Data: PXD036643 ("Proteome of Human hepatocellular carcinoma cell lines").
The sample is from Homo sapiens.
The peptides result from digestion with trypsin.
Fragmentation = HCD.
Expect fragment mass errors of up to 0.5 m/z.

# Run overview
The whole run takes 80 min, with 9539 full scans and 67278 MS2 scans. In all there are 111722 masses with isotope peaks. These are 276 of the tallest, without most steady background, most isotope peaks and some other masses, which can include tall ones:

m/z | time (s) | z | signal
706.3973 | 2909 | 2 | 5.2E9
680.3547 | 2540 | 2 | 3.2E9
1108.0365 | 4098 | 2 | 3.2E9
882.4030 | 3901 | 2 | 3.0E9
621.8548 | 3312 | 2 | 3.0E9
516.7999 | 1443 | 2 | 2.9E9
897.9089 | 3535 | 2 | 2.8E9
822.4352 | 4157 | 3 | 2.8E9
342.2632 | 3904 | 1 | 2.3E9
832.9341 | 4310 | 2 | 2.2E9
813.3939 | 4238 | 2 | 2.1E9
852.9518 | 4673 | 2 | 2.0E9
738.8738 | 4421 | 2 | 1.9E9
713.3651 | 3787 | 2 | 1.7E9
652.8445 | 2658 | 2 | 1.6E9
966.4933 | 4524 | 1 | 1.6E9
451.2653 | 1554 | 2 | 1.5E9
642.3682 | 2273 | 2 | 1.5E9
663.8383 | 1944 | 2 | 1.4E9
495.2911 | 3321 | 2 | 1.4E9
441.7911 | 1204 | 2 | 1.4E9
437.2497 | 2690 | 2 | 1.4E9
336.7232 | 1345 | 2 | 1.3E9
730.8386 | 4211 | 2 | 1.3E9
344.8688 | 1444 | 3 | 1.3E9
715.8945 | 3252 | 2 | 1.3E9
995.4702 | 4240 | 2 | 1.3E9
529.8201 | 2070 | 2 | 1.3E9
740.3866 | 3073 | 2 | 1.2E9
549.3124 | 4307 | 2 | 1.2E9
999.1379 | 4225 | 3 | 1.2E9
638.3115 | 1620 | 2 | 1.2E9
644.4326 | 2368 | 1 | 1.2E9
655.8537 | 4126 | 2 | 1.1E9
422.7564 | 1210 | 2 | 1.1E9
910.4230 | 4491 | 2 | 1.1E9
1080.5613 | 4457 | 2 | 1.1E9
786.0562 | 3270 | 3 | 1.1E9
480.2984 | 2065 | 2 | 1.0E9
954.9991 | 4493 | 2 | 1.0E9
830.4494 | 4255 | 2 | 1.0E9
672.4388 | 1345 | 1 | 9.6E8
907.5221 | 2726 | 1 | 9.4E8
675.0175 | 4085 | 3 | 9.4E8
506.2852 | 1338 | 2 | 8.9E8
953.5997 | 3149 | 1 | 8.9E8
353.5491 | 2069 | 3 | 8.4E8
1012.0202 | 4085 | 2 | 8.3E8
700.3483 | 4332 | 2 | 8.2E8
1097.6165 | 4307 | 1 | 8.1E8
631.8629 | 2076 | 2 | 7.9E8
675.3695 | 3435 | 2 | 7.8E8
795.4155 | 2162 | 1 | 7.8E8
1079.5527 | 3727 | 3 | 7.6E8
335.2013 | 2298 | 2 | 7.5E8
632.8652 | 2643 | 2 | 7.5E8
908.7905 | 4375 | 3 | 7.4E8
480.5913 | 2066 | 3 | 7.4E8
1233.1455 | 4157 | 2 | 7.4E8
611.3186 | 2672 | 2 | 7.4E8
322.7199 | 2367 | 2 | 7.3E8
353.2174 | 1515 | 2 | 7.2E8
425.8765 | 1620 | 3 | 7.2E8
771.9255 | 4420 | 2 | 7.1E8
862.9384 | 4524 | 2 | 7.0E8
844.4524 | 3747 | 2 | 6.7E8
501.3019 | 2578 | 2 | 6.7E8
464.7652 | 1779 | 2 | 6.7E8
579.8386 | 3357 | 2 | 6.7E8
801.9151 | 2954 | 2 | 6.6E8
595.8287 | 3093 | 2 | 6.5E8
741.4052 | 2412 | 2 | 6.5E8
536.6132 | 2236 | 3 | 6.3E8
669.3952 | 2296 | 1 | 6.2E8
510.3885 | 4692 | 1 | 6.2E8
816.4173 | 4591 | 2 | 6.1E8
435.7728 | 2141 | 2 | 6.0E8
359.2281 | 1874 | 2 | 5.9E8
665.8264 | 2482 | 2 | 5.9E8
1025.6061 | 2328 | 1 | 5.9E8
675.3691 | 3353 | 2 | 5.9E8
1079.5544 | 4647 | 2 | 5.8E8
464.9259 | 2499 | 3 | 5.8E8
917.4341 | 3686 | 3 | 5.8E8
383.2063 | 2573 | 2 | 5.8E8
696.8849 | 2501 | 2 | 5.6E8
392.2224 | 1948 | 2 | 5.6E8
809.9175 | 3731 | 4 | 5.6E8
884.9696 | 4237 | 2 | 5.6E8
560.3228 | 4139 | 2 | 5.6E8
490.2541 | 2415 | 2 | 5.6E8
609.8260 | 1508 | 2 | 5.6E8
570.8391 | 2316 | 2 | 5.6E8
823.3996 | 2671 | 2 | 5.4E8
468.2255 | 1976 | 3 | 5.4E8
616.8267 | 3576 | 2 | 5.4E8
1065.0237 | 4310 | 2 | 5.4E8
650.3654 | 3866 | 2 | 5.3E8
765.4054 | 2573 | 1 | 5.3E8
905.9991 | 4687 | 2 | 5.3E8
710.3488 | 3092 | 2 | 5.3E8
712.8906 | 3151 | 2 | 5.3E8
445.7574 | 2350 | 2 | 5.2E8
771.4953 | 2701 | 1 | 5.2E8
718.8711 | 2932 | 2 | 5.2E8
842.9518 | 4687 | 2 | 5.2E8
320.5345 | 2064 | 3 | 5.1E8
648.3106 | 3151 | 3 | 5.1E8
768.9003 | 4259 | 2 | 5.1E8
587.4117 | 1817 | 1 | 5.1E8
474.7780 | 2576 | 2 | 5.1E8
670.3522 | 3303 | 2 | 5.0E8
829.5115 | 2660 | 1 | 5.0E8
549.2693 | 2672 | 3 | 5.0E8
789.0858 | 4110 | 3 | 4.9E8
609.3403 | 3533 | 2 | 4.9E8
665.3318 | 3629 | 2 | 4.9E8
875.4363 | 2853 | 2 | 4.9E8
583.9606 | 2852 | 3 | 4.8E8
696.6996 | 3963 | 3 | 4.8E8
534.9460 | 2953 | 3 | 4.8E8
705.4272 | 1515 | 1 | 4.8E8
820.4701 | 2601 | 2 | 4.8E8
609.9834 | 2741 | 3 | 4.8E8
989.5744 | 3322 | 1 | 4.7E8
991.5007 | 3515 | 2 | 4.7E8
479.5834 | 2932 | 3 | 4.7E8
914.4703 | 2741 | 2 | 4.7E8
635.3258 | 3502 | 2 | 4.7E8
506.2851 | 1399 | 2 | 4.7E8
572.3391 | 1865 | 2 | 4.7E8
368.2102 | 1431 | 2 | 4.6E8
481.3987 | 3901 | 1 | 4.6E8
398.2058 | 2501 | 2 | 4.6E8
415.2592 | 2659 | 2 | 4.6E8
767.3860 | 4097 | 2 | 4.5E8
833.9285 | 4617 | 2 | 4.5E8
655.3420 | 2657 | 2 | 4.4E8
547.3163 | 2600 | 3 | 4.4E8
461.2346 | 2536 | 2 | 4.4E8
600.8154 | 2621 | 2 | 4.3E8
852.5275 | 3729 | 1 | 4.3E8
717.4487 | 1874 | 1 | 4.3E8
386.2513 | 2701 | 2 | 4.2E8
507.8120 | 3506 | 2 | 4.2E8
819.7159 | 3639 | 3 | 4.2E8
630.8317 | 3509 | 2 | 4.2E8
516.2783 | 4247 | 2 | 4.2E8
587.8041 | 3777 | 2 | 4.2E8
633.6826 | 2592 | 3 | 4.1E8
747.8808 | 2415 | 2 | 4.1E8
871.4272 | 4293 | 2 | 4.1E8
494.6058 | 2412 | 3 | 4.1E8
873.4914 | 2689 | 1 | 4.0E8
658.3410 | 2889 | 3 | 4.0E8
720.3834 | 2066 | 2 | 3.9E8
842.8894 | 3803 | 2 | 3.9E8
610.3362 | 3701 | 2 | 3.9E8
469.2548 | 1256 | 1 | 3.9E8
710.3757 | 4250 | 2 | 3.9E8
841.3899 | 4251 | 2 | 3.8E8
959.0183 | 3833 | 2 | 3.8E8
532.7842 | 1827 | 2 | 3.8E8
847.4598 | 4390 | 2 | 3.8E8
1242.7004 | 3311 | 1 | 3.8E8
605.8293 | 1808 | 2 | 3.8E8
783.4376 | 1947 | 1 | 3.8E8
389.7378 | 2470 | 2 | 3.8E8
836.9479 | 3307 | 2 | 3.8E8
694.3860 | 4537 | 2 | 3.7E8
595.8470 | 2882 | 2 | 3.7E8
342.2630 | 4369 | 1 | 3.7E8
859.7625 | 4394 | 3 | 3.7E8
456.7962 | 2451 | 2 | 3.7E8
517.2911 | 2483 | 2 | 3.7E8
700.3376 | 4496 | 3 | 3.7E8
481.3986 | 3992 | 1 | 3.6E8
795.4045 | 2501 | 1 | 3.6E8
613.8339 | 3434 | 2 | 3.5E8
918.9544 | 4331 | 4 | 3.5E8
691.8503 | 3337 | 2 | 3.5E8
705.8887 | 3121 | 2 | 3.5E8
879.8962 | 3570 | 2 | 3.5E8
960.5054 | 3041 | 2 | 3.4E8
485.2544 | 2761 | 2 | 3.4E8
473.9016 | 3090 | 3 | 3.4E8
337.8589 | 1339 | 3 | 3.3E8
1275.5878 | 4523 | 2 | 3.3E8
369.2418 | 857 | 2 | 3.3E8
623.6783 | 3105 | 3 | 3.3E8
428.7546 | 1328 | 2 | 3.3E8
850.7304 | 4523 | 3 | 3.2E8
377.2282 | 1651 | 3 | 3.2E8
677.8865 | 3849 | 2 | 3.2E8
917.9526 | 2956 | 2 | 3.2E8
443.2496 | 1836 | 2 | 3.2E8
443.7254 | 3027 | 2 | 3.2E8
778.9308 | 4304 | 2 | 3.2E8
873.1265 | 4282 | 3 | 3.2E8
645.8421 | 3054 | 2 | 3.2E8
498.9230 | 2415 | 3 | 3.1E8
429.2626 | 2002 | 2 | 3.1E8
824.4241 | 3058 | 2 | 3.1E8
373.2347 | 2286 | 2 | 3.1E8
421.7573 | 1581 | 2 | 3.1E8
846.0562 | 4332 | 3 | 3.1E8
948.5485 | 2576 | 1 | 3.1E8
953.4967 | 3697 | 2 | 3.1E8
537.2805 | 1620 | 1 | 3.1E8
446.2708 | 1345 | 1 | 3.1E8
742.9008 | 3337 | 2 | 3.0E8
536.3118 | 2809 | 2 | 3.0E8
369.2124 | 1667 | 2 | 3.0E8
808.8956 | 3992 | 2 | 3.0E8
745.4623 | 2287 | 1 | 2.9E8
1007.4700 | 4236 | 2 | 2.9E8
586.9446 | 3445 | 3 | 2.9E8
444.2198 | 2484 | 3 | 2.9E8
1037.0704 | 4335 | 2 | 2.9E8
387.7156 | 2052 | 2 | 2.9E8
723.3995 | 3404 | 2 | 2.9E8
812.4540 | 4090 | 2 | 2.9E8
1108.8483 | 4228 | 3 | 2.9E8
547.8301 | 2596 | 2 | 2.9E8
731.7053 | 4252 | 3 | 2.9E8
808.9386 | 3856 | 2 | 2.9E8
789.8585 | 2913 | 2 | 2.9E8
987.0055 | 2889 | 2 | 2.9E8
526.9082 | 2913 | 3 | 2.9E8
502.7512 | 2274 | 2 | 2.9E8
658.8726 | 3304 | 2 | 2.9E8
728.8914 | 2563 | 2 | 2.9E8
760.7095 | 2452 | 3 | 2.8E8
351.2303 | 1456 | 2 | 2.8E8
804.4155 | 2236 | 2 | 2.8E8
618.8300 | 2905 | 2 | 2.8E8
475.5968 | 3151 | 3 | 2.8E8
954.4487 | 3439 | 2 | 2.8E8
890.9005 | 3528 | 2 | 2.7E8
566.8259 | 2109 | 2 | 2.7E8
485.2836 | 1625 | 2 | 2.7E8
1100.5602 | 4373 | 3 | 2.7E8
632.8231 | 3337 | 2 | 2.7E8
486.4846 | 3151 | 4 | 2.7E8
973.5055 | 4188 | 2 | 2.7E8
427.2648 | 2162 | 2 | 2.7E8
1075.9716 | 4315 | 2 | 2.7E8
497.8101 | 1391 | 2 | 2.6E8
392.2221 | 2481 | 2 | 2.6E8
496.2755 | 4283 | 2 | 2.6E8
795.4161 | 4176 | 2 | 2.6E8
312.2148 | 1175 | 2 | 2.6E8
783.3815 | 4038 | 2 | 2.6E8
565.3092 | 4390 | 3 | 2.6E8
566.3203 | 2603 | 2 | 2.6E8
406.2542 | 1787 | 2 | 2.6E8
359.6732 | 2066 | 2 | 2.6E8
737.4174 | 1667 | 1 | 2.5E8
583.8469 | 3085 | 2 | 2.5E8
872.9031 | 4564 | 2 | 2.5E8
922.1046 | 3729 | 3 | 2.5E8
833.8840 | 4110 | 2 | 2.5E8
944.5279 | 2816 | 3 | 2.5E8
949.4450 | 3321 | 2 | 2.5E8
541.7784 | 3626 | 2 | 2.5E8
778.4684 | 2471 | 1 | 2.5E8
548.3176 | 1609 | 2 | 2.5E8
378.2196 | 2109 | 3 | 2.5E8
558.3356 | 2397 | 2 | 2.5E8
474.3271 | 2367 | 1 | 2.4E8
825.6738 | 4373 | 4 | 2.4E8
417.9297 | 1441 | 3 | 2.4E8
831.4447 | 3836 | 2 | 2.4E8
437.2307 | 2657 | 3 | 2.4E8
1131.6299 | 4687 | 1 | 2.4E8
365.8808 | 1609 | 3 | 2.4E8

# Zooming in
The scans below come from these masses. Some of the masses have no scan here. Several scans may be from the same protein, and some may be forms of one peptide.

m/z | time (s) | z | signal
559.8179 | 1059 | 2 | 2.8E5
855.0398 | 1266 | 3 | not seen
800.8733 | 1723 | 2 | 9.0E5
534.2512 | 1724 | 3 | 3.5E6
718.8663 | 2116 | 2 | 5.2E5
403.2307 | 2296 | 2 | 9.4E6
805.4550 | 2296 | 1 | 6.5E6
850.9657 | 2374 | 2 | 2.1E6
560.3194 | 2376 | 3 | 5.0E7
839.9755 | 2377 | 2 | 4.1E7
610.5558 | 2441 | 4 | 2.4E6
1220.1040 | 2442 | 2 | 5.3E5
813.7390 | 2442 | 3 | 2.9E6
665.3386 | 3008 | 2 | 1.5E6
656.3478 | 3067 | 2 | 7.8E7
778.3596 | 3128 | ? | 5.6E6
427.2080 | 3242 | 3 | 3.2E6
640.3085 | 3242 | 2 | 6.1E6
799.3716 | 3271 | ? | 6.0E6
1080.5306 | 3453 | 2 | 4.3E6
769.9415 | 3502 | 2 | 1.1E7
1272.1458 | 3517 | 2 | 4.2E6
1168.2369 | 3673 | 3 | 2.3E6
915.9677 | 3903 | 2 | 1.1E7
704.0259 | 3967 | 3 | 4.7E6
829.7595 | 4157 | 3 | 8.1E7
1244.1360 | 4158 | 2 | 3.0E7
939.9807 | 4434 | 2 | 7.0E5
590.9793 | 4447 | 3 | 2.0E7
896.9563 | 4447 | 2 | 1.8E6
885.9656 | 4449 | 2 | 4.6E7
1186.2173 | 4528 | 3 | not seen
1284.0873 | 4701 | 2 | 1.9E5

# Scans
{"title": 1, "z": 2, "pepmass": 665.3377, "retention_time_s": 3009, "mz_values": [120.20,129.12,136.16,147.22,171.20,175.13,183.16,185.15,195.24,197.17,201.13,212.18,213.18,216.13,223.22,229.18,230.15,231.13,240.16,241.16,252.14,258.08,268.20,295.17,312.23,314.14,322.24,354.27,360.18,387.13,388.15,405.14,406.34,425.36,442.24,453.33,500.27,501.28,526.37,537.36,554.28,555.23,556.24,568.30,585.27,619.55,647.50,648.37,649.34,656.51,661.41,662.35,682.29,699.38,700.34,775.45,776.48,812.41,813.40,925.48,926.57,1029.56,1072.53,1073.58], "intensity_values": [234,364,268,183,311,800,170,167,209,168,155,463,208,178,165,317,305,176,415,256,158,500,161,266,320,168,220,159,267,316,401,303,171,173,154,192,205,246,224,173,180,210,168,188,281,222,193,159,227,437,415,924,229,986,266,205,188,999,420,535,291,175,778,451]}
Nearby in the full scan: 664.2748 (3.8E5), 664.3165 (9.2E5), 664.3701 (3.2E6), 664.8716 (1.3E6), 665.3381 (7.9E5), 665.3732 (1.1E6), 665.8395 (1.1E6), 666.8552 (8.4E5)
Peptide: QEFLLNC[Carbamidomethyl]LHR [0.99]
Peaks accounted for:
m/z 120.20: Imm-F
m/z 175.13: y1
m/z 240.16: b2-H2O
m/z 258.08: b2
m/z 295.17: y2-NH3
m/z 312.23: y2
m/z 387.13: b3-H2O
m/z 388.15: b3-NH3
m/z 405.14: b3
m/z 425.36: y3
m/z 500.27: b4-H2O
m/z 501.28: b4-NH3
m/z 568.30: y4-NH3
m/z 585.27: y4
m/z 656.51: parent-H2O++
m/z 682.29: y5-NH3
m/z 699.38: y5
m/z 700.34: y5 M+1
m/z 812.41: y6
m/z 813.40: y6 M+1
m/z 925.48: y7
m/z 926.57: y7 M+1
m/z 1072.53: y8
m/z 1073.58: y8 M+1

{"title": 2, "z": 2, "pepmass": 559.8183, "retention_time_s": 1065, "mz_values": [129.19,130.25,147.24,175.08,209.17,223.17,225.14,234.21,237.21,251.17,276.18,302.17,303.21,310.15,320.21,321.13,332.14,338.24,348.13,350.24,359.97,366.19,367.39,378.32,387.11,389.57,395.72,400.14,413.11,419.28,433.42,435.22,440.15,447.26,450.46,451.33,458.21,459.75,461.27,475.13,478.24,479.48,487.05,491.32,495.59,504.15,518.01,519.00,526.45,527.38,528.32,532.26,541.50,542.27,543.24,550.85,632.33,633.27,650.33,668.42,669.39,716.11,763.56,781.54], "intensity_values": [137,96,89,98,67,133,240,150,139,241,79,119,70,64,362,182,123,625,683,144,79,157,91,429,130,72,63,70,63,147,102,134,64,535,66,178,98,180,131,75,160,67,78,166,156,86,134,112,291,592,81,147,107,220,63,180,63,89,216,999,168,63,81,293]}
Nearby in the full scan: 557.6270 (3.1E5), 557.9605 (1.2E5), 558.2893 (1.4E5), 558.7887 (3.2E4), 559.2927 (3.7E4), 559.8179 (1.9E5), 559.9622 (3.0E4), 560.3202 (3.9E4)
Peptide: LSHLPLHSSK [0.99]
Peaks accounted for:
m/z 129.19: y1-H2O
m/z 147.24: y1
m/z 234.21: y2
m/z 310.15: a3
m/z 320.21: b3-H2O
m/z 338.24: b3
m/z 451.33: b4
m/z 458.21: y4
m/z 550.85: parent-H2O++
m/z 668.42: y6
m/z 669.39: y6 M+1
m/z 781.54: y7

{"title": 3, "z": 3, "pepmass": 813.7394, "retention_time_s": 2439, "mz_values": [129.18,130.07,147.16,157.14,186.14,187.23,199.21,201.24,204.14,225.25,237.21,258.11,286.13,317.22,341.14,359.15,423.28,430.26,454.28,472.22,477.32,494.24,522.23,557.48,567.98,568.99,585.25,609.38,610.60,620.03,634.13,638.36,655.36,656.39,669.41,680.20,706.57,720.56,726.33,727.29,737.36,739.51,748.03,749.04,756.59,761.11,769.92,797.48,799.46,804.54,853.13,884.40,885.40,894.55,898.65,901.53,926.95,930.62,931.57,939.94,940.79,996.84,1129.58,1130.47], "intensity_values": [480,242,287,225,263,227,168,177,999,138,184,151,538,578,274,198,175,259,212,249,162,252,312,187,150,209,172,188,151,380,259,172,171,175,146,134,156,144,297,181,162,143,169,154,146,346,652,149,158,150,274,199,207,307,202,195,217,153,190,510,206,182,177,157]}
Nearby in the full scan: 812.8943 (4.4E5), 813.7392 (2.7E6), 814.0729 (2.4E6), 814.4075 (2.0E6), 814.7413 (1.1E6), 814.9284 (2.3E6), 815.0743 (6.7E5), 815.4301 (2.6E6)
Peptide: VGEVHSQFSTGHANSPC[Carbamidomethyl]TIIIGK [0.99]
Peaks accounted for:
m/z 129.18: a2 or y1-H2O
m/z 147.16: y1
m/z 157.14: b2
m/z 186.14: y2-H2O
m/z 204.14: y2
m/z 258.11: a3
m/z 286.13: b3
m/z 317.22: y3
m/z 430.26: y4
m/z 494.24: a5
m/z 522.23: b5
m/z 609.38: b6
m/z 634.13: b12++ or y18-H2O+++
m/z 669.41: b13++
m/z 737.36: b7
m/z 769.92: b15++
m/z 804.54: y7
m/z 884.40: b8
m/z 898.65: b17++
m/z 901.53: y8
m/z 939.94: b18-H2O++
m/z 1129.58: b11
m/z 1130.47: b11 M+1

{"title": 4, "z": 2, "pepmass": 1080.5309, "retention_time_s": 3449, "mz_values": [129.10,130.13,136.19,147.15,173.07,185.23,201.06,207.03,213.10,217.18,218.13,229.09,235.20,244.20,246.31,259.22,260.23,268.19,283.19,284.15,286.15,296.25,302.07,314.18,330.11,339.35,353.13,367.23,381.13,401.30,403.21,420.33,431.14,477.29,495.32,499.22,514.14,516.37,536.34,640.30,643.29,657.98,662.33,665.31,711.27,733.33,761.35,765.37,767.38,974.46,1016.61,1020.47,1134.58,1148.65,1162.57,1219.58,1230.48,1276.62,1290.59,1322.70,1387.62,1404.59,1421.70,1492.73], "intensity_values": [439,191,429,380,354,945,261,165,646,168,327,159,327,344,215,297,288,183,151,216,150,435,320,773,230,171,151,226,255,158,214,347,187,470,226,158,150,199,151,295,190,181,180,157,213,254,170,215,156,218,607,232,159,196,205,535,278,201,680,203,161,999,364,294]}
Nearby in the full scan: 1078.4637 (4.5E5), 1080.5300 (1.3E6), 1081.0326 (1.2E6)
Peptide: unidentified

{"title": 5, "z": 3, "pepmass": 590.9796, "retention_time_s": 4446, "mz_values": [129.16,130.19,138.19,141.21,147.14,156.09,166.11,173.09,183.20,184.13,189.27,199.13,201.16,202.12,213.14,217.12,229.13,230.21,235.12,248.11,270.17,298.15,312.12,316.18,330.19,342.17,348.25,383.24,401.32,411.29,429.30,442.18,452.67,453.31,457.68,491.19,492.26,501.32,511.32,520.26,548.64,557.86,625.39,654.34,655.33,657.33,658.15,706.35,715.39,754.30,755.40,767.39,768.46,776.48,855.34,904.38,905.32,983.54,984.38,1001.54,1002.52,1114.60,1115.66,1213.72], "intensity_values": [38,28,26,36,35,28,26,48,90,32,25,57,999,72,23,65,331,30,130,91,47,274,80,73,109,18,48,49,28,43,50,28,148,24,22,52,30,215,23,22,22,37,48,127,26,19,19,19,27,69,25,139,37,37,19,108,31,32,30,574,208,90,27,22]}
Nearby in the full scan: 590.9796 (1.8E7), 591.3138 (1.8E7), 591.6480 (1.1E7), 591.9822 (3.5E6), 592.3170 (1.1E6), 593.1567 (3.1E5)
Peptide: DLLDTVLPHLYNETK [0.99]
Peaks accounted for:
m/z 129.16: y1-H2O
m/z 147.14: y1
m/z 189.27: y3++
m/z 201.16: a2
m/z 229.13: b2
m/z 248.11: y2
m/z 342.17: b3
m/z 452.67: y7++
m/z 491.19: y4
m/z 501.32: y8++
m/z 557.86: y9++
m/z 654.34: y5
m/z 655.33: y5 M+1
m/z 657.33: b6
m/z 715.39: y12++
m/z 767.39: y6
m/z 768.46: y6 M+1
m/z 904.38: y7
m/z 905.32: y7 M+1
m/z 983.54: y8-H2O
m/z 1001.54: y8
m/z 1002.52: y8 M+1
m/z 1114.60: y9
m/z 1115.66: y9 M+1
m/z 1213.72: y10

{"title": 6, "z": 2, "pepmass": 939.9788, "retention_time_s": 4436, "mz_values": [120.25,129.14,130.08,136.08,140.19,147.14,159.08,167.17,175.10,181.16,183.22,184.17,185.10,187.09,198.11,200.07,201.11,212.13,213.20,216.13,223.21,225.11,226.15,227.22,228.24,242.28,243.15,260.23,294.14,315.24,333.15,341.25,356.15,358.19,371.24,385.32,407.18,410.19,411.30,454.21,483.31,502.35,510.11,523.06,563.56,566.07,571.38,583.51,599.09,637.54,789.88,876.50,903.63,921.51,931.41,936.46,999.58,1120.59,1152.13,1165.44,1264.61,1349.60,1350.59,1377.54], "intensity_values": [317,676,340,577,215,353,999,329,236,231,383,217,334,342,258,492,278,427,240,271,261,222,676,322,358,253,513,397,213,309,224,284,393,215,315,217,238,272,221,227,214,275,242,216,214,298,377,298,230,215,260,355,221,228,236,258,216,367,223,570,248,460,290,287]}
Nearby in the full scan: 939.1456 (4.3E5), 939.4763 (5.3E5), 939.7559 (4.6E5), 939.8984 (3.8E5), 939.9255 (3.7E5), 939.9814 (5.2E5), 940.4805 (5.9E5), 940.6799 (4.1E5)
Peptide: SVQNDSQAIAEVLNQLK, carrying a sodium ion in place of a proton (+21.982 Da) at an undetermined site [0.90]
Peaks accounted for:
m/z 129.14: y1-H2O
m/z 147.14: y1
m/z 159.08: a2
m/z 187.09: b2
m/z 242.28: y2-H2O
m/z 260.23: y2
m/z 315.24: b3
m/z 371.24: y3-NH3
m/z 502.35: y4
m/z 936.46: y8
m/z 1120.59: y10
m/z 1165.44: b11
m/z 1264.61: b12
m/z 1377.54: b13

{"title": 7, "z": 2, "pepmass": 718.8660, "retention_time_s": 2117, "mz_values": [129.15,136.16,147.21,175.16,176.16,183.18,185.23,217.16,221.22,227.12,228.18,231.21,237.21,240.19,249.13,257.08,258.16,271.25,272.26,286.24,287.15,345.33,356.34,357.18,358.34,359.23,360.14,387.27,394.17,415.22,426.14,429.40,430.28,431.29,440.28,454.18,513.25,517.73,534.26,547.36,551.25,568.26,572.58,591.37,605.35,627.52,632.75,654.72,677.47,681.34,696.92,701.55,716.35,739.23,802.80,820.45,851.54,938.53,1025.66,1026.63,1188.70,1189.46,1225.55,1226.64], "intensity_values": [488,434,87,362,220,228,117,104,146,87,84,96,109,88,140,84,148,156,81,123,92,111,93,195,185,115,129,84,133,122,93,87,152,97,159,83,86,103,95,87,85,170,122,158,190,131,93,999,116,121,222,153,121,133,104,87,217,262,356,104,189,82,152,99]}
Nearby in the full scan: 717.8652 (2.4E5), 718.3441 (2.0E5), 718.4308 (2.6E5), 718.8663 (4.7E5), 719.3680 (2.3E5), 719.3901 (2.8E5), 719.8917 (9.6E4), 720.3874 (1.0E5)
Peptide: FTYSSGLIQHQR [0.99]
Peaks accounted for:
m/z 136.16: Imm-Y
m/z 175.16: y1
m/z 221.22: a2
m/z 231.21: b2-H2O
m/z 249.13: b2
m/z 394.17: b3-H2O
m/z 440.28: y3
m/z 568.26: b5-H2O or y4
m/z 681.34: y5
m/z 851.54: y7
m/z 938.53: y8
m/z 1025.66: y9
m/z 1026.63: y9 M+1
m/z 1188.70: y10

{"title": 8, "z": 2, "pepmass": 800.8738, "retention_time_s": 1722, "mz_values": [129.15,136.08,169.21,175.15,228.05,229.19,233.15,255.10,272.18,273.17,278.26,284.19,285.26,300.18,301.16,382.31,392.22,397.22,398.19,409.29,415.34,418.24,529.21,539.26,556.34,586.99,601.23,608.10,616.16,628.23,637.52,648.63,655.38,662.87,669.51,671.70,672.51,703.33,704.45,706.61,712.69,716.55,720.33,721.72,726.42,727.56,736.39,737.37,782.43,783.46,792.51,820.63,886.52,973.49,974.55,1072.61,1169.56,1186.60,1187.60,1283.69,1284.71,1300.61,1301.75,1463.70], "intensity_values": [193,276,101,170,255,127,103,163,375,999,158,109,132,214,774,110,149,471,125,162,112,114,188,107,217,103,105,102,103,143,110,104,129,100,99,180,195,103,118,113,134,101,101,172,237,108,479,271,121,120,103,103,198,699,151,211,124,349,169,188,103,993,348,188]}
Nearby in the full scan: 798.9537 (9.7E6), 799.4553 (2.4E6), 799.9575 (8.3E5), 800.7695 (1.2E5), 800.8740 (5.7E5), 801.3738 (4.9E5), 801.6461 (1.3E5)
Peptide: HYNNVSC[Carbamidomethyl]AVFHPR [0.99]
Peaks accounted for:
m/z 136.08: Imm-Y
m/z 175.15: y1
m/z 272.18: y2
m/z 273.17: a2
m/z 301.16: b2
m/z 392.22: y3-NH3
m/z 397.22: b3-H2O
m/z 409.29: y3
m/z 529.21: b4
m/z 539.26: y4-NH3
m/z 556.34: y4
m/z 628.23: b5
m/z 655.38: y5
m/z 726.42: y6
m/z 727.56: y6 M+1
m/z 886.52: y7
m/z 973.49: y8
m/z 974.55: y8 M+1
m/z 1072.61: y9
m/z 1169.56: y10-NH3
m/z 1186.60: y10
m/z 1187.60: y10 M+1
m/z 1300.61: y11
m/z 1301.75: y11 M+1
m/z 1463.70: y12

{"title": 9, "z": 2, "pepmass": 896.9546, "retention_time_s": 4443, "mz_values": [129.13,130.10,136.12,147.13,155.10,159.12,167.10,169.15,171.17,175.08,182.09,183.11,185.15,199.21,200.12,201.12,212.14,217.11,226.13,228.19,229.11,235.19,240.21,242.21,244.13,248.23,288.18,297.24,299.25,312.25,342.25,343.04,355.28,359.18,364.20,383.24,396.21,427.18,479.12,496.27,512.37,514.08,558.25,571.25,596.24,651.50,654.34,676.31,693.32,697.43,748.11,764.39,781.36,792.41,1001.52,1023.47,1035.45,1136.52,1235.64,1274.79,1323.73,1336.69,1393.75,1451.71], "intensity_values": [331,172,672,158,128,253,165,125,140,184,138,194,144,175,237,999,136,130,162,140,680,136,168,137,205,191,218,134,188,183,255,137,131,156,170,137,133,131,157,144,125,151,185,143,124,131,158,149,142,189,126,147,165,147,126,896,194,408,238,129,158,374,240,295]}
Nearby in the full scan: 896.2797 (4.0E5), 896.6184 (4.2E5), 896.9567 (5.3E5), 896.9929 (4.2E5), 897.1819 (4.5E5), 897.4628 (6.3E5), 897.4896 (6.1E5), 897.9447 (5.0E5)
Against scan 5, the neutral mass is about 21.98 Da heavier. Shared peaks include that scan's b2, b3, y1 and y2. Shifted by that mass, divided by the ion's charge: scan 5's y5 to 676.31, y8 to 1023.47, y8++ to 512.37, y9 to 1136.52, y10 to 1235.64.
Peptide: DLLDTVLPHLYNETK, carrying a sodium ion in place of a proton (+21.982 Da) at an undetermined site [0.90]
Peaks accounted for:
m/z 129.13: y1-H2O
m/z 136.12: Imm-Y
m/z 147.13: y1
m/z 201.12: a2
m/z 229.11: b2
m/z 248.23: y2
m/z 342.25: b3
m/z 496.27: y4-NH3
m/z 512.37: y8++
m/z 558.25: b5
m/z 676.31: y5
m/z 1023.47: y8
m/z 1136.52: y9
m/z 1235.64: y10
m/z 1336.69: y11
m/z 1451.71: y12

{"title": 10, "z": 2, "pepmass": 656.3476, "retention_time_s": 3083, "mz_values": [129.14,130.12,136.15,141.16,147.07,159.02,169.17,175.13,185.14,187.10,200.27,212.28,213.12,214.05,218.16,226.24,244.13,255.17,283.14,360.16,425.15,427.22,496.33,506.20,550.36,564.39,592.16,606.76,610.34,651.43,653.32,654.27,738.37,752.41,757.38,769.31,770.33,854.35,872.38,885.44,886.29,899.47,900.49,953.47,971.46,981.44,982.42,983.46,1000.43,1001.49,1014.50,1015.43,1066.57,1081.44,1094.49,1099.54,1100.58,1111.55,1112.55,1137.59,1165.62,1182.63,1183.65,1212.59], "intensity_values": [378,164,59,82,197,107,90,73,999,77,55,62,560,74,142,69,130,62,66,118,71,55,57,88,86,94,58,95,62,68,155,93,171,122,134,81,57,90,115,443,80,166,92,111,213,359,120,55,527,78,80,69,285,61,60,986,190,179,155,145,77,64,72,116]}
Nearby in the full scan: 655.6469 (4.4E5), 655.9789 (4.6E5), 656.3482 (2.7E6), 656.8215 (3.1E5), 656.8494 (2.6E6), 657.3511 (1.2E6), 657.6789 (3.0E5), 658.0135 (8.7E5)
Peptide: unknown

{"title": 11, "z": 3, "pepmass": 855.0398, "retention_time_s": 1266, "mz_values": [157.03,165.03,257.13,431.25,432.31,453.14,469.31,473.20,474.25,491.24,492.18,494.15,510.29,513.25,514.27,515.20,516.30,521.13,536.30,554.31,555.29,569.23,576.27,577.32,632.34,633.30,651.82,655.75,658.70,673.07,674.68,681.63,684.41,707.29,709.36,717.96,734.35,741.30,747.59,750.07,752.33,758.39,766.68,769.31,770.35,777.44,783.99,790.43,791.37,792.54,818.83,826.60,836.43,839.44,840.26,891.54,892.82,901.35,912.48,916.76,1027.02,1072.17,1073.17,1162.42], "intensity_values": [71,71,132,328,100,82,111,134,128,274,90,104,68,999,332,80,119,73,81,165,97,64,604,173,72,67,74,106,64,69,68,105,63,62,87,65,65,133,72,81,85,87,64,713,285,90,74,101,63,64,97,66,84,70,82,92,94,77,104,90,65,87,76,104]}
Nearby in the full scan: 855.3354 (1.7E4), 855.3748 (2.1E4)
Peptide: none found

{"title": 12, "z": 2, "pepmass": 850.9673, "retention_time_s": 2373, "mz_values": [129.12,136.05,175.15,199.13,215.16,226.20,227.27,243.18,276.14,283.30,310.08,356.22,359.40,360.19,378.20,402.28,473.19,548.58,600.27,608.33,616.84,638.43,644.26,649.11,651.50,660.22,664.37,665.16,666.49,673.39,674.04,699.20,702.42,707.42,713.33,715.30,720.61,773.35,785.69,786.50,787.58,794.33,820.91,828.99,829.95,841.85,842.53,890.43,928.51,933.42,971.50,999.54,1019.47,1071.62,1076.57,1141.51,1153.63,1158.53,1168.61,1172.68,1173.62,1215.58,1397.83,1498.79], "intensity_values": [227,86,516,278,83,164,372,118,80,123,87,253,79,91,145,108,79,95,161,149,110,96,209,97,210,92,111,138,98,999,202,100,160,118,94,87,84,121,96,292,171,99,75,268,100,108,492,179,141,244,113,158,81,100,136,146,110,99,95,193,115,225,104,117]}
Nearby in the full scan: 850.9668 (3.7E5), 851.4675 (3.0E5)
Peptide: no peptide assigned

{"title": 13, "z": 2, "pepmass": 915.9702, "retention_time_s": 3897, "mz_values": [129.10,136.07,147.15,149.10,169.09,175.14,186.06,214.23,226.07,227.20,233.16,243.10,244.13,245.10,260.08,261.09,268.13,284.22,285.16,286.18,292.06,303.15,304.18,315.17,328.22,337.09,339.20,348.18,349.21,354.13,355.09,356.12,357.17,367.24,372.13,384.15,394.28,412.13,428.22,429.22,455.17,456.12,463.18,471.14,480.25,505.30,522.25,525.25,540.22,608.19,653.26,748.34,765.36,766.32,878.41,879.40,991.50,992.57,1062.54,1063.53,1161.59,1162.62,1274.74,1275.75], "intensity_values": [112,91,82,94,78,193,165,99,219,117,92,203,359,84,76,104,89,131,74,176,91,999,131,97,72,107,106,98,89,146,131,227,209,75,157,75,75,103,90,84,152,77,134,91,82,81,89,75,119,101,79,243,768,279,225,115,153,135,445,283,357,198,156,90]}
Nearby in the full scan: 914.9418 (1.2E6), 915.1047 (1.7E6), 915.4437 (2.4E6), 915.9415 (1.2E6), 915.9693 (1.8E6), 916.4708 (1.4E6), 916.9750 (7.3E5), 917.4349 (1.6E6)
Peptide: GQENQLVALIPYSDQR [0.99]
Peaks accounted for:
m/z 136.07: Imm-Y
m/z 169.09: b2-NH3
m/z 175.14: y1
m/z 186.06: b2
m/z 286.18: y2-NH3
m/z 303.15: y2
m/z 315.17: b3
m/z 412.13: b4-NH3
m/z 505.30: y4
m/z 540.22: b5-NH3
m/z 653.26: b6-NH3
m/z 748.34: y6-NH3
m/z 765.36: y6
m/z 766.32: y6 M+1
m/z 878.41: y7
m/z 879.40: y7 M+1
m/z 991.50: y8
m/z 1062.54: y9
m/z 1063.53: y9 M+1
m/z 1161.59: y10
m/z 1162.62: y10 M+1
m/z 1274.74: y11
m/z 1275.75: y11 M+1

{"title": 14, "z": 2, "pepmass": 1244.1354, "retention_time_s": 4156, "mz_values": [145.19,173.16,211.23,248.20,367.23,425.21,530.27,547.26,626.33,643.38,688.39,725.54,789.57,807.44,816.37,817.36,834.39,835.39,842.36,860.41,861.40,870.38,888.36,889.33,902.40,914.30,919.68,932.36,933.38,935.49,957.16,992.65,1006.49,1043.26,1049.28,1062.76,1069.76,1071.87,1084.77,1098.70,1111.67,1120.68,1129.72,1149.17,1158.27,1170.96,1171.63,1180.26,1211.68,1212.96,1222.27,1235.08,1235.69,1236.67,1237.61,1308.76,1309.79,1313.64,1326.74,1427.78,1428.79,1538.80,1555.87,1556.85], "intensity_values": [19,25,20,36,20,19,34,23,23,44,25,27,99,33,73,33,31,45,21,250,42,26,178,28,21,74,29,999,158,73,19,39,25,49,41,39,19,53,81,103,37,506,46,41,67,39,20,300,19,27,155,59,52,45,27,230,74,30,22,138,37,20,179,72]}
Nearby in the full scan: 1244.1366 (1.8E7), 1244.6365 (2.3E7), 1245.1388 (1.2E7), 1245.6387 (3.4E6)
Peptide: TATESFASDPILYRPVAVALDTK with a sodium ion in place of a proton (+21.982 Da); the site is not settled [0.90]
Peaks accounted for:
m/z 145.19: a2
m/z 173.16: b2
m/z 248.20: y2
m/z 425.21: b4
m/z 530.27: y5-NH3
m/z 547.26: y5
m/z 816.37: y8
m/z 914.30: b9-H2O
m/z 932.36: b9
m/z 933.38: b9 M+1
m/z 1069.76: y10
m/z 1098.70: y20-H2O++
m/z 1120.68: b21++
m/z 1158.27: y21++
m/z 1235.08: parent-H2O++
m/z 1538.80: y14-NH3
m/z 1555.87: y14
m/z 1556.85: y14 M+1

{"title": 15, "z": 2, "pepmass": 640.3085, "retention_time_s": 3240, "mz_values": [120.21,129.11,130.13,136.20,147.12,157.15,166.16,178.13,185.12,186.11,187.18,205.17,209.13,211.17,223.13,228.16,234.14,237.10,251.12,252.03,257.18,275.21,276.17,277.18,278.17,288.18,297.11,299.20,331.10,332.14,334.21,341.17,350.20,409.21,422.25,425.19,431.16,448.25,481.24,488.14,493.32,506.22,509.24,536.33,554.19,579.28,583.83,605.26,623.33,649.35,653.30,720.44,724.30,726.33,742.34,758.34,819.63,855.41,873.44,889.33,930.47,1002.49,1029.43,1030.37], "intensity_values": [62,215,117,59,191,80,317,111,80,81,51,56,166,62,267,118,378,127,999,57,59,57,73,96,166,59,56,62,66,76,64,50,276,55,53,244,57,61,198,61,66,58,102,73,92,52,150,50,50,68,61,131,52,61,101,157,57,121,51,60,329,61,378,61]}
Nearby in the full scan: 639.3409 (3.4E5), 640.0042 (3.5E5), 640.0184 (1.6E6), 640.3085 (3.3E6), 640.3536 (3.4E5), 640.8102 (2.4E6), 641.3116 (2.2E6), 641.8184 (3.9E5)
Peptide: LHVGDGFEFMK [0.99]
Peaks accounted for:
m/z 120.21: Imm-F
m/z 129.11: y1-H2O
m/z 147.12: y1
m/z 223.13: a2
m/z 251.12: b2
m/z 278.17: y2
m/z 332.14: b3-H2O
m/z 350.20: b3
m/z 425.19: y3
m/z 536.33: y4-H2O
m/z 554.19: y4
m/z 579.28: b6
m/z 583.83: y10++
m/z 726.33: b7
m/z 758.34: y6
m/z 855.41: b8
m/z 873.44: y7
m/z 930.47: y8
m/z 1002.49: b9
m/z 1029.43: y9
m/z 1030.37: y9 M+1

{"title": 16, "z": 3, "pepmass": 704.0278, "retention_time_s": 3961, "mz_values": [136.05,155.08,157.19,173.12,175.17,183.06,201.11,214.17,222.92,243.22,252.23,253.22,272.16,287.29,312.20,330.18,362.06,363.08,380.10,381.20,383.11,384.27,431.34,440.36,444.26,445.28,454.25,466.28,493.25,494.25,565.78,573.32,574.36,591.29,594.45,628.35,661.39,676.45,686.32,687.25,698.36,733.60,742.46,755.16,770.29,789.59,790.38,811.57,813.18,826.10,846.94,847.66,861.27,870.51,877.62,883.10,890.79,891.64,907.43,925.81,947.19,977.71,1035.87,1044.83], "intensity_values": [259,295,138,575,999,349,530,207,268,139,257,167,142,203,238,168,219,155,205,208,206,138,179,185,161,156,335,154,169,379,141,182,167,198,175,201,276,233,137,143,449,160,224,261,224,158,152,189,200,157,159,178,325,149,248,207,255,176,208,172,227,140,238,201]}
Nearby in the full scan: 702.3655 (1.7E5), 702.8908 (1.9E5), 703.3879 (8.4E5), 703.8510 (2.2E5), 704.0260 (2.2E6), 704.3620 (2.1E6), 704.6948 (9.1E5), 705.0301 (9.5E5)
Peptide: EAEAAIYHLQLFEELRR + a sodium ion in place of a proton (+21.982 Da) (site open) [0.80]; else something else [0.20]
Peaks accounted for:
m/z 136.05: Imm-Y
m/z 157.19: y1-H2O
m/z 173.12: a2
m/z 175.17: y1
m/z 183.06: b2-H2O
m/z 201.11: b2
m/z 222.92: y3++
m/z 287.29: y4++
m/z 444.26: y3
m/z 454.25: b8++
m/z 494.25: b5
m/z 565.78: b10-H2O++
m/z 573.32: y4
m/z 698.36: parent-H2O+++
m/z 770.29: b7
m/z 890.79: b15++
m/z 907.43: b8

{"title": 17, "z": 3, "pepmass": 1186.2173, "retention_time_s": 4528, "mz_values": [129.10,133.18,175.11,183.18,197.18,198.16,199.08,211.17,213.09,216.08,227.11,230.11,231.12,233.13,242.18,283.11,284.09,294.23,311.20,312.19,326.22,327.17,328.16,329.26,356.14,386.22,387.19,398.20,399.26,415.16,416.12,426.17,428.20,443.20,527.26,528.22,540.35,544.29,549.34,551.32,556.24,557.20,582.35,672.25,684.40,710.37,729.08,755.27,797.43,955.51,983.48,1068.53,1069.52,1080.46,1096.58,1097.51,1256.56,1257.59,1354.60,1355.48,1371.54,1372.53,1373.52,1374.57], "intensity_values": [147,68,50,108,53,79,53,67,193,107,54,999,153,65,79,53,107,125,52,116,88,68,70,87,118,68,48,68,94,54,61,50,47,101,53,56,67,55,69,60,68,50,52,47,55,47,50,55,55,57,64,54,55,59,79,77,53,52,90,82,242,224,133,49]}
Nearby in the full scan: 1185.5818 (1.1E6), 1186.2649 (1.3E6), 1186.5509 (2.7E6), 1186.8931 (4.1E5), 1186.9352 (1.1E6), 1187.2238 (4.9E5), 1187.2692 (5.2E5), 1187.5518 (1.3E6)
Peptide: QTRPVQSWLC[Carbamidomethyl]DPDAMEQGETPLTMLQSQVPN [0.90]
Peaks accounted for:
m/z 133.18: y1
m/z 213.09: b2-NH3 or y2-NH3
m/z 230.11: y2 or b2
m/z 242.18: b4++
m/z 311.20: y3-H2O
m/z 312.19: y3-NH3
m/z 329.26: y3
m/z 356.14: b6++
m/z 386.22: b3
m/z 399.26: b7++
m/z 527.26: y5-NH3
m/z 544.29: y5
m/z 582.35: b5
m/z 672.25: y6
m/z 710.37: b6
m/z 797.43: b7
m/z 955.51: a8
m/z 983.48: b8
m/z 1096.58: b9
m/z 1256.56: b10
m/z 1257.59: b10 M+1
m/z 1354.60: b11-NH3
m/z 1355.48: b11-NH3 M+1
m/z 1371.54: b11
m/z 1372.53: b11 M+1

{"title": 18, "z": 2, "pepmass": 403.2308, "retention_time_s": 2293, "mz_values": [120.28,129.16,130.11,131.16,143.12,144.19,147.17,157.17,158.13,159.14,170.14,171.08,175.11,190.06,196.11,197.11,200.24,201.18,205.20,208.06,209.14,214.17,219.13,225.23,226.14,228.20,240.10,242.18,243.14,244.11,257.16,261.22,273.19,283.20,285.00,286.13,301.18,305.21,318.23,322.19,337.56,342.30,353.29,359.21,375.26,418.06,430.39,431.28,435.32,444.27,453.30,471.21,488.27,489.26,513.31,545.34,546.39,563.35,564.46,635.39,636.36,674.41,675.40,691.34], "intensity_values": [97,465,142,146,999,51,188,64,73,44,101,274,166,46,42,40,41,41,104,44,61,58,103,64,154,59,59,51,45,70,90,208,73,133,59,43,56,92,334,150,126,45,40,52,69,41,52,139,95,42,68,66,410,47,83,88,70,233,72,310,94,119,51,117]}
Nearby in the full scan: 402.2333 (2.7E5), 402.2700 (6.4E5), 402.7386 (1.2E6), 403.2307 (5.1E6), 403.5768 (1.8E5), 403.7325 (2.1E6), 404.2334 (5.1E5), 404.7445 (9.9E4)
Peptide: AVFGLGNK [0.99]
Peaks accounted for:
m/z 129.16: y1-H2O
m/z 143.12: a2
m/z 147.17: y1
m/z 171.08: b2
m/z 261.22: y2
m/z 318.23: y3 or b3
m/z 375.26: b4
m/z 431.28: y4
m/z 488.27: y5
m/z 489.26: y5 M+1
m/z 545.34: b6
m/z 635.39: y6
m/z 636.36: y6 M+1

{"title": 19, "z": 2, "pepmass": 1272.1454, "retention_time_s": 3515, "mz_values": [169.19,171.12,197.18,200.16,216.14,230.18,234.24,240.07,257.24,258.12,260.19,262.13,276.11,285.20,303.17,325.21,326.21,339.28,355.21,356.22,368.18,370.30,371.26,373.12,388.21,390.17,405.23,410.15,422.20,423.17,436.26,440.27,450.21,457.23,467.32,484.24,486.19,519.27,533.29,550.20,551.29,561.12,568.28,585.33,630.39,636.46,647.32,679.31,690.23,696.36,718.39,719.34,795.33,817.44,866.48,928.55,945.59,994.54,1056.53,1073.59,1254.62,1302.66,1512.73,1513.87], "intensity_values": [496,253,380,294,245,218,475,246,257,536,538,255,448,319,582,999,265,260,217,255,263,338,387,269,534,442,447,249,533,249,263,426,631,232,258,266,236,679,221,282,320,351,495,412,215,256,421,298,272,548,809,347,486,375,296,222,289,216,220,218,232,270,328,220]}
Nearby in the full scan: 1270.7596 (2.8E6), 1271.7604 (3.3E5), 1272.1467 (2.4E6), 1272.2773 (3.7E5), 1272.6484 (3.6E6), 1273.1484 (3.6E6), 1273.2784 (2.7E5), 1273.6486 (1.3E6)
Peptide: STNFQEPVQPLTQQQVAQMQLK [0.99]
Peaks accounted for:
m/z 171.12: b2-H2O
m/z 260.19: y2
m/z 285.20: b3-H2O
m/z 303.17: b3
m/z 370.30: y3-H2O
m/z 371.26: y3-NH3
m/z 388.21: y3
m/z 422.20: a4
m/z 450.21: b4
m/z 519.27: y4
m/z 550.20: a5
m/z 561.12: b5-NH3
m/z 630.39: y5-NH3
m/z 647.32: y5
m/z 679.31: a6
m/z 690.23: b6-NH3
m/z 718.39: y6
m/z 719.34: y6 M+1
m/z 817.44: y7
m/z 928.55: y8-NH3
m/z 945.59: y8
m/z 1056.53: y9-NH3
m/z 1073.59: y9
m/z 1302.66: y11
m/z 1512.73: y13
m/z 1513.87: y13 M+1

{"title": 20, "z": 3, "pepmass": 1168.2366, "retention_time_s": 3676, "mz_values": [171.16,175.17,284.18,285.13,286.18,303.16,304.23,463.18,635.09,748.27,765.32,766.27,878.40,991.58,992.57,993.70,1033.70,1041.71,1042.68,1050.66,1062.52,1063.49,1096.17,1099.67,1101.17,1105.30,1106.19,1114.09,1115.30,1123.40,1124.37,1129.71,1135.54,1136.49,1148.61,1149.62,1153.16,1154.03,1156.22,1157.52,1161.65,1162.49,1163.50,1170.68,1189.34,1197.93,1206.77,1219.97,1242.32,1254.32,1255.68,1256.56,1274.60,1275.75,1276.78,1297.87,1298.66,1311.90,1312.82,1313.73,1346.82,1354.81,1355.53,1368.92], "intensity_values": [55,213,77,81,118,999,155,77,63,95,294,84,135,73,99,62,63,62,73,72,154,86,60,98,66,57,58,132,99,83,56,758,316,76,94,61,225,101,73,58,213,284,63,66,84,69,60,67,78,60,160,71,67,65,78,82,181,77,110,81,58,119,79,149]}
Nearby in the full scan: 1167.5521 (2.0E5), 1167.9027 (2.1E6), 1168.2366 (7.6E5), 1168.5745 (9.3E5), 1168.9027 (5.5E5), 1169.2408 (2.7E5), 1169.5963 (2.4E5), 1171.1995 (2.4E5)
Relative to scan 13, the neutral mass is about 1671.76 Da heavier. Recurring here: scan 13's y1, y2, y6, y7, y8, y9, y10 and y11.
Peptide: DSVTCPTCQGTGRIPRGQENQLVALIPYSDQR [0.90]
Peaks accounted for:
m/z 175.17: y1
m/z 284.18: b3-H2O
m/z 285.13: y2-H2O
m/z 286.18: y2-NH3
m/z 303.16: y2
m/z 748.27: y6-NH3
m/z 765.32: y6
m/z 766.27: y6 M+1
m/z 878.40: y7
m/z 991.58: y8
m/z 1033.70: y18-H2O++
m/z 1062.52: y9
m/z 1063.49: y9 M+1
m/z 1106.19: b21-H2O++
m/z 1129.71: y31+++
m/z 1161.65: y10
m/z 1274.60: y11

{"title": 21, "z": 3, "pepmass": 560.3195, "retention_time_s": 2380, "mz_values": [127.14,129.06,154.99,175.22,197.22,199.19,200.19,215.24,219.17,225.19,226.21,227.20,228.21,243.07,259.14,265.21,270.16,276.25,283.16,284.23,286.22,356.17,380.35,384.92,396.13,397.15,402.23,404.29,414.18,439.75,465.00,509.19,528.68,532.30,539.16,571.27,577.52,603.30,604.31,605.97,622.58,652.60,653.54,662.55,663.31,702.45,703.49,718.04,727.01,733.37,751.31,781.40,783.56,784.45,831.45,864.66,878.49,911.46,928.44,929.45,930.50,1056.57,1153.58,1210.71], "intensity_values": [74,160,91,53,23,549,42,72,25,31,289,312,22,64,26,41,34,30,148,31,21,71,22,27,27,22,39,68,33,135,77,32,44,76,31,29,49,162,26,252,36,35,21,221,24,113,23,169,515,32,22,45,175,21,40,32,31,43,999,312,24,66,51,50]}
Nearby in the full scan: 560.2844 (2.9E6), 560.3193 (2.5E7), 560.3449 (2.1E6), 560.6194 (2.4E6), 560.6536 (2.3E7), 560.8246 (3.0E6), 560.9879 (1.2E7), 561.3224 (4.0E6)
Peptide: LLELGPKPEVAQQTR [0.99]
Peaks accounted for:
m/z 175.22: y1
m/z 199.19: a2
m/z 227.20: b2
m/z 259.14: y2-NH3
m/z 276.25: y2
m/z 356.17: b3
m/z 404.29: y3
m/z 465.00: y8++
m/z 532.30: y4
m/z 577.52: y10++
m/z 603.30: y5
m/z 604.31: y5 M+1
m/z 605.97: y11++
m/z 662.55: y12++
m/z 702.45: y6
m/z 703.49: y6 M+1
m/z 718.04: y13-H2O++
m/z 727.01: y13++
m/z 783.56: y14++
m/z 831.45: y7
m/z 911.46: y8-NH3
m/z 928.44: y8
m/z 929.45: y8 M+1
m/z 1056.57: y9
m/z 1153.58: y10
m/z 1210.71: y11

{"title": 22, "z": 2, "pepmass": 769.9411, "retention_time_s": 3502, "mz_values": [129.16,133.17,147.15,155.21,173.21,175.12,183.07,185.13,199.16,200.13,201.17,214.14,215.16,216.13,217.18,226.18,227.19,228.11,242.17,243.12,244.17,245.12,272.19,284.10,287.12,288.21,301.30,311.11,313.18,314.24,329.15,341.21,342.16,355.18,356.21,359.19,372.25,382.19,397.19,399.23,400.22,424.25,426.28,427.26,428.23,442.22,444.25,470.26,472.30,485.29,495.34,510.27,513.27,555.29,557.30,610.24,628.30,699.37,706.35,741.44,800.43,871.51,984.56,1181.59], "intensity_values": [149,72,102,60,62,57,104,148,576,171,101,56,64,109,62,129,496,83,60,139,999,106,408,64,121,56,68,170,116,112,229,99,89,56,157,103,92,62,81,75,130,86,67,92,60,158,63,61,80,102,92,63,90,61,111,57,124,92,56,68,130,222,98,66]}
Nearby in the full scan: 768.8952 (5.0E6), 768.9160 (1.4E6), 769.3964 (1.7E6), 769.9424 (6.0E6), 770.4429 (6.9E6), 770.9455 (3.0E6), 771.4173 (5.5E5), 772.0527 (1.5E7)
Peptide: LLEAQIATGGIIDPK [0.99]
Peaks accounted for:
m/z 129.16: y1-H2O
m/z 147.15: y1
m/z 199.16: a2
m/z 226.18: y2-H2O
m/z 227.19: b2
m/z 244.17: y2
m/z 341.21: y3-H2O or y7-H2O++
m/z 356.21: b3
m/z 359.19: y3
m/z 399.23: a4
m/z 427.26: b4
m/z 472.30: y4
m/z 555.29: b5
m/z 557.30: y11++
m/z 699.37: y7
m/z 800.43: y8
m/z 871.51: y9
m/z 984.56: y10

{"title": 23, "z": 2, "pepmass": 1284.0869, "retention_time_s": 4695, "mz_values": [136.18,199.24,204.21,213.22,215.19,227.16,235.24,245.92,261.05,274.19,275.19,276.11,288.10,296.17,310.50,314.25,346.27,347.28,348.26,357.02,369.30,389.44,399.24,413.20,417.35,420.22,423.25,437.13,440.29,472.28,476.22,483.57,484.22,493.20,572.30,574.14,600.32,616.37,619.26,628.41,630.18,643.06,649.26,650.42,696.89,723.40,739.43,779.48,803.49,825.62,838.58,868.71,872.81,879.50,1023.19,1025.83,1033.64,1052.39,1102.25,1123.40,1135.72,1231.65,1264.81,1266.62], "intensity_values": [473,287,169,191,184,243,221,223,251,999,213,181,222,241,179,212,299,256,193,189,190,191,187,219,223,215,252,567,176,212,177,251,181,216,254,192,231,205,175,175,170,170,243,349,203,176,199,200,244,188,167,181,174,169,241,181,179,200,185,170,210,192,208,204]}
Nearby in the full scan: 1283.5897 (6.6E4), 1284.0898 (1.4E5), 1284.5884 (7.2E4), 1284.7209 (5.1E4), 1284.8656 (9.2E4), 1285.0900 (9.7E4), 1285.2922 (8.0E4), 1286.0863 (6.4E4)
Peptide: no reliable match

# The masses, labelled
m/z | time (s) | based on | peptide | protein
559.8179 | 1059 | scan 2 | LSHLPLHSSK | TMEM106B
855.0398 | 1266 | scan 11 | unlabelled | -
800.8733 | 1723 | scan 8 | HYNNVSC[Carbamidomethyl]AVFHPR | COPA
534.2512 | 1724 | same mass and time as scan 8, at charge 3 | HYNNVSC[Carbamidomethyl]AVFHPR | COPA
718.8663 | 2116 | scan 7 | FTYSSGLIQHQR | ZNF3
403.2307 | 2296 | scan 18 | AVFGLGNK | POR
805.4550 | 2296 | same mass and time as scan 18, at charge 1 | AVFGLGNK | POR
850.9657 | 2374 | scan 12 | unlabelled | -
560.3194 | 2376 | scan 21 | LLELGPKPEVAQQTR | COPA
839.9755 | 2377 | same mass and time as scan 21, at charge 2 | LLELGPKPEVAQQTR | COPA
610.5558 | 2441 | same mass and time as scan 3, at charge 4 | VGEVHSQFSTGHANSPC[Carbamidomethyl]TIIIGK | MKI67
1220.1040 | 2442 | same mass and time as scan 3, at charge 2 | VGEVHSQFSTGHANSPC[Carbamidomethyl]TIIIGK | MKI67
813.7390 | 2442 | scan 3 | VGEVHSQFSTGHANSPC[Carbamidomethyl]TIIIGK | MKI67
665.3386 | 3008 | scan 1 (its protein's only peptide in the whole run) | QEFLLNC[Carbamidomethyl]LHR | RALBP1 (rests on one peptide)
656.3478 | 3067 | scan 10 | unlabelled | -
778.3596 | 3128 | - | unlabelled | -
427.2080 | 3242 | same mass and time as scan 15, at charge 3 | LHVGDGFEFMK | SRM
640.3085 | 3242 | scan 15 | LHVGDGFEFMK | SRM
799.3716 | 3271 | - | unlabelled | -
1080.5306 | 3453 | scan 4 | unlabelled | -
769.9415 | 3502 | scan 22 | LLEAQIATGGIIDPK | DSP
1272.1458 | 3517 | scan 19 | STNFQEPVQPLTQQQVAQMQLK | SRM
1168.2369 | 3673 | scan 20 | DSVTCPTCQGTGRIPRGQENQLVALIPYSDQR | TMEM106B
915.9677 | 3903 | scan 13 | GQENQLVALIPYSDQR | TMEM106B
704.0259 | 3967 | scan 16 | EAEAAIYHLQLFEELRR + a sodium ion in place of a proton (+21.982 Da) (site open) (uncertain) | PKM, if the peptide is right
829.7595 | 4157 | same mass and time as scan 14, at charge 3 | TATESFASDPILYRPVAVALDTK and a sodium ion in place of a proton (+21.982 Da), position not fixed by the fragments | PKM
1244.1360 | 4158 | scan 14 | TATESFASDPILYRPVAVALDTK + a sodium ion in place of a proton (+21.982 Da) (site open) | PKM
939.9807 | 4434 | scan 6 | SVQNDSQAIAEVLNQLK + a sodium ion in place of a proton (+21.982 Da) (site open) | DSP
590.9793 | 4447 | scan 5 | DLLDTVLPHLYNETK | CAND1
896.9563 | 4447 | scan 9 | DLLDTVLPHLYNETK plus a sodium ion in place of a proton (+21.982 Da), site not determined | CAND1
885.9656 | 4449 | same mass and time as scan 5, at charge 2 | DLLDTVLPHLYNETK | CAND1
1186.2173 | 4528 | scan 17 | QTRPVQSWLC[Carbamidomethyl]DPDAMEQGETPLTMLQSQVPN | CAND1
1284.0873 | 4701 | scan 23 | unlabelled | -

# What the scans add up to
- Scans 2, 13 and 20: 3 peptides of Transmembrane protein 106B (TMEM106B, Q9NUM4). These scans cover residues 5-14 and 57-88 of its 274 residues.
- Scans 5, 9 and 17: 2 peptides of Cullin-associated NEDD8-dissociated protein 1 (CAND1, Q86VP6). These scans cover residues 404-434 and 1043-1057 of its 1230 residues.
- Scans 6 and 22: 2 peptides of Desmoplakin (DSP, P15924). These scans cover residues 711-727 and 2367-2381 of its 2871 residues.
- Scans 8 and 21: 2 peptides of Coatomer subunit alpha (COPA, P53621). These scans cover residues 248-260 and 1128-1142 of its 1224 residues.
- Scans 15 and 19: 2 peptides of Spermidine synthase (SRM, P19623). These scans cover residues 151-161 and 256-277 of its 302 residues.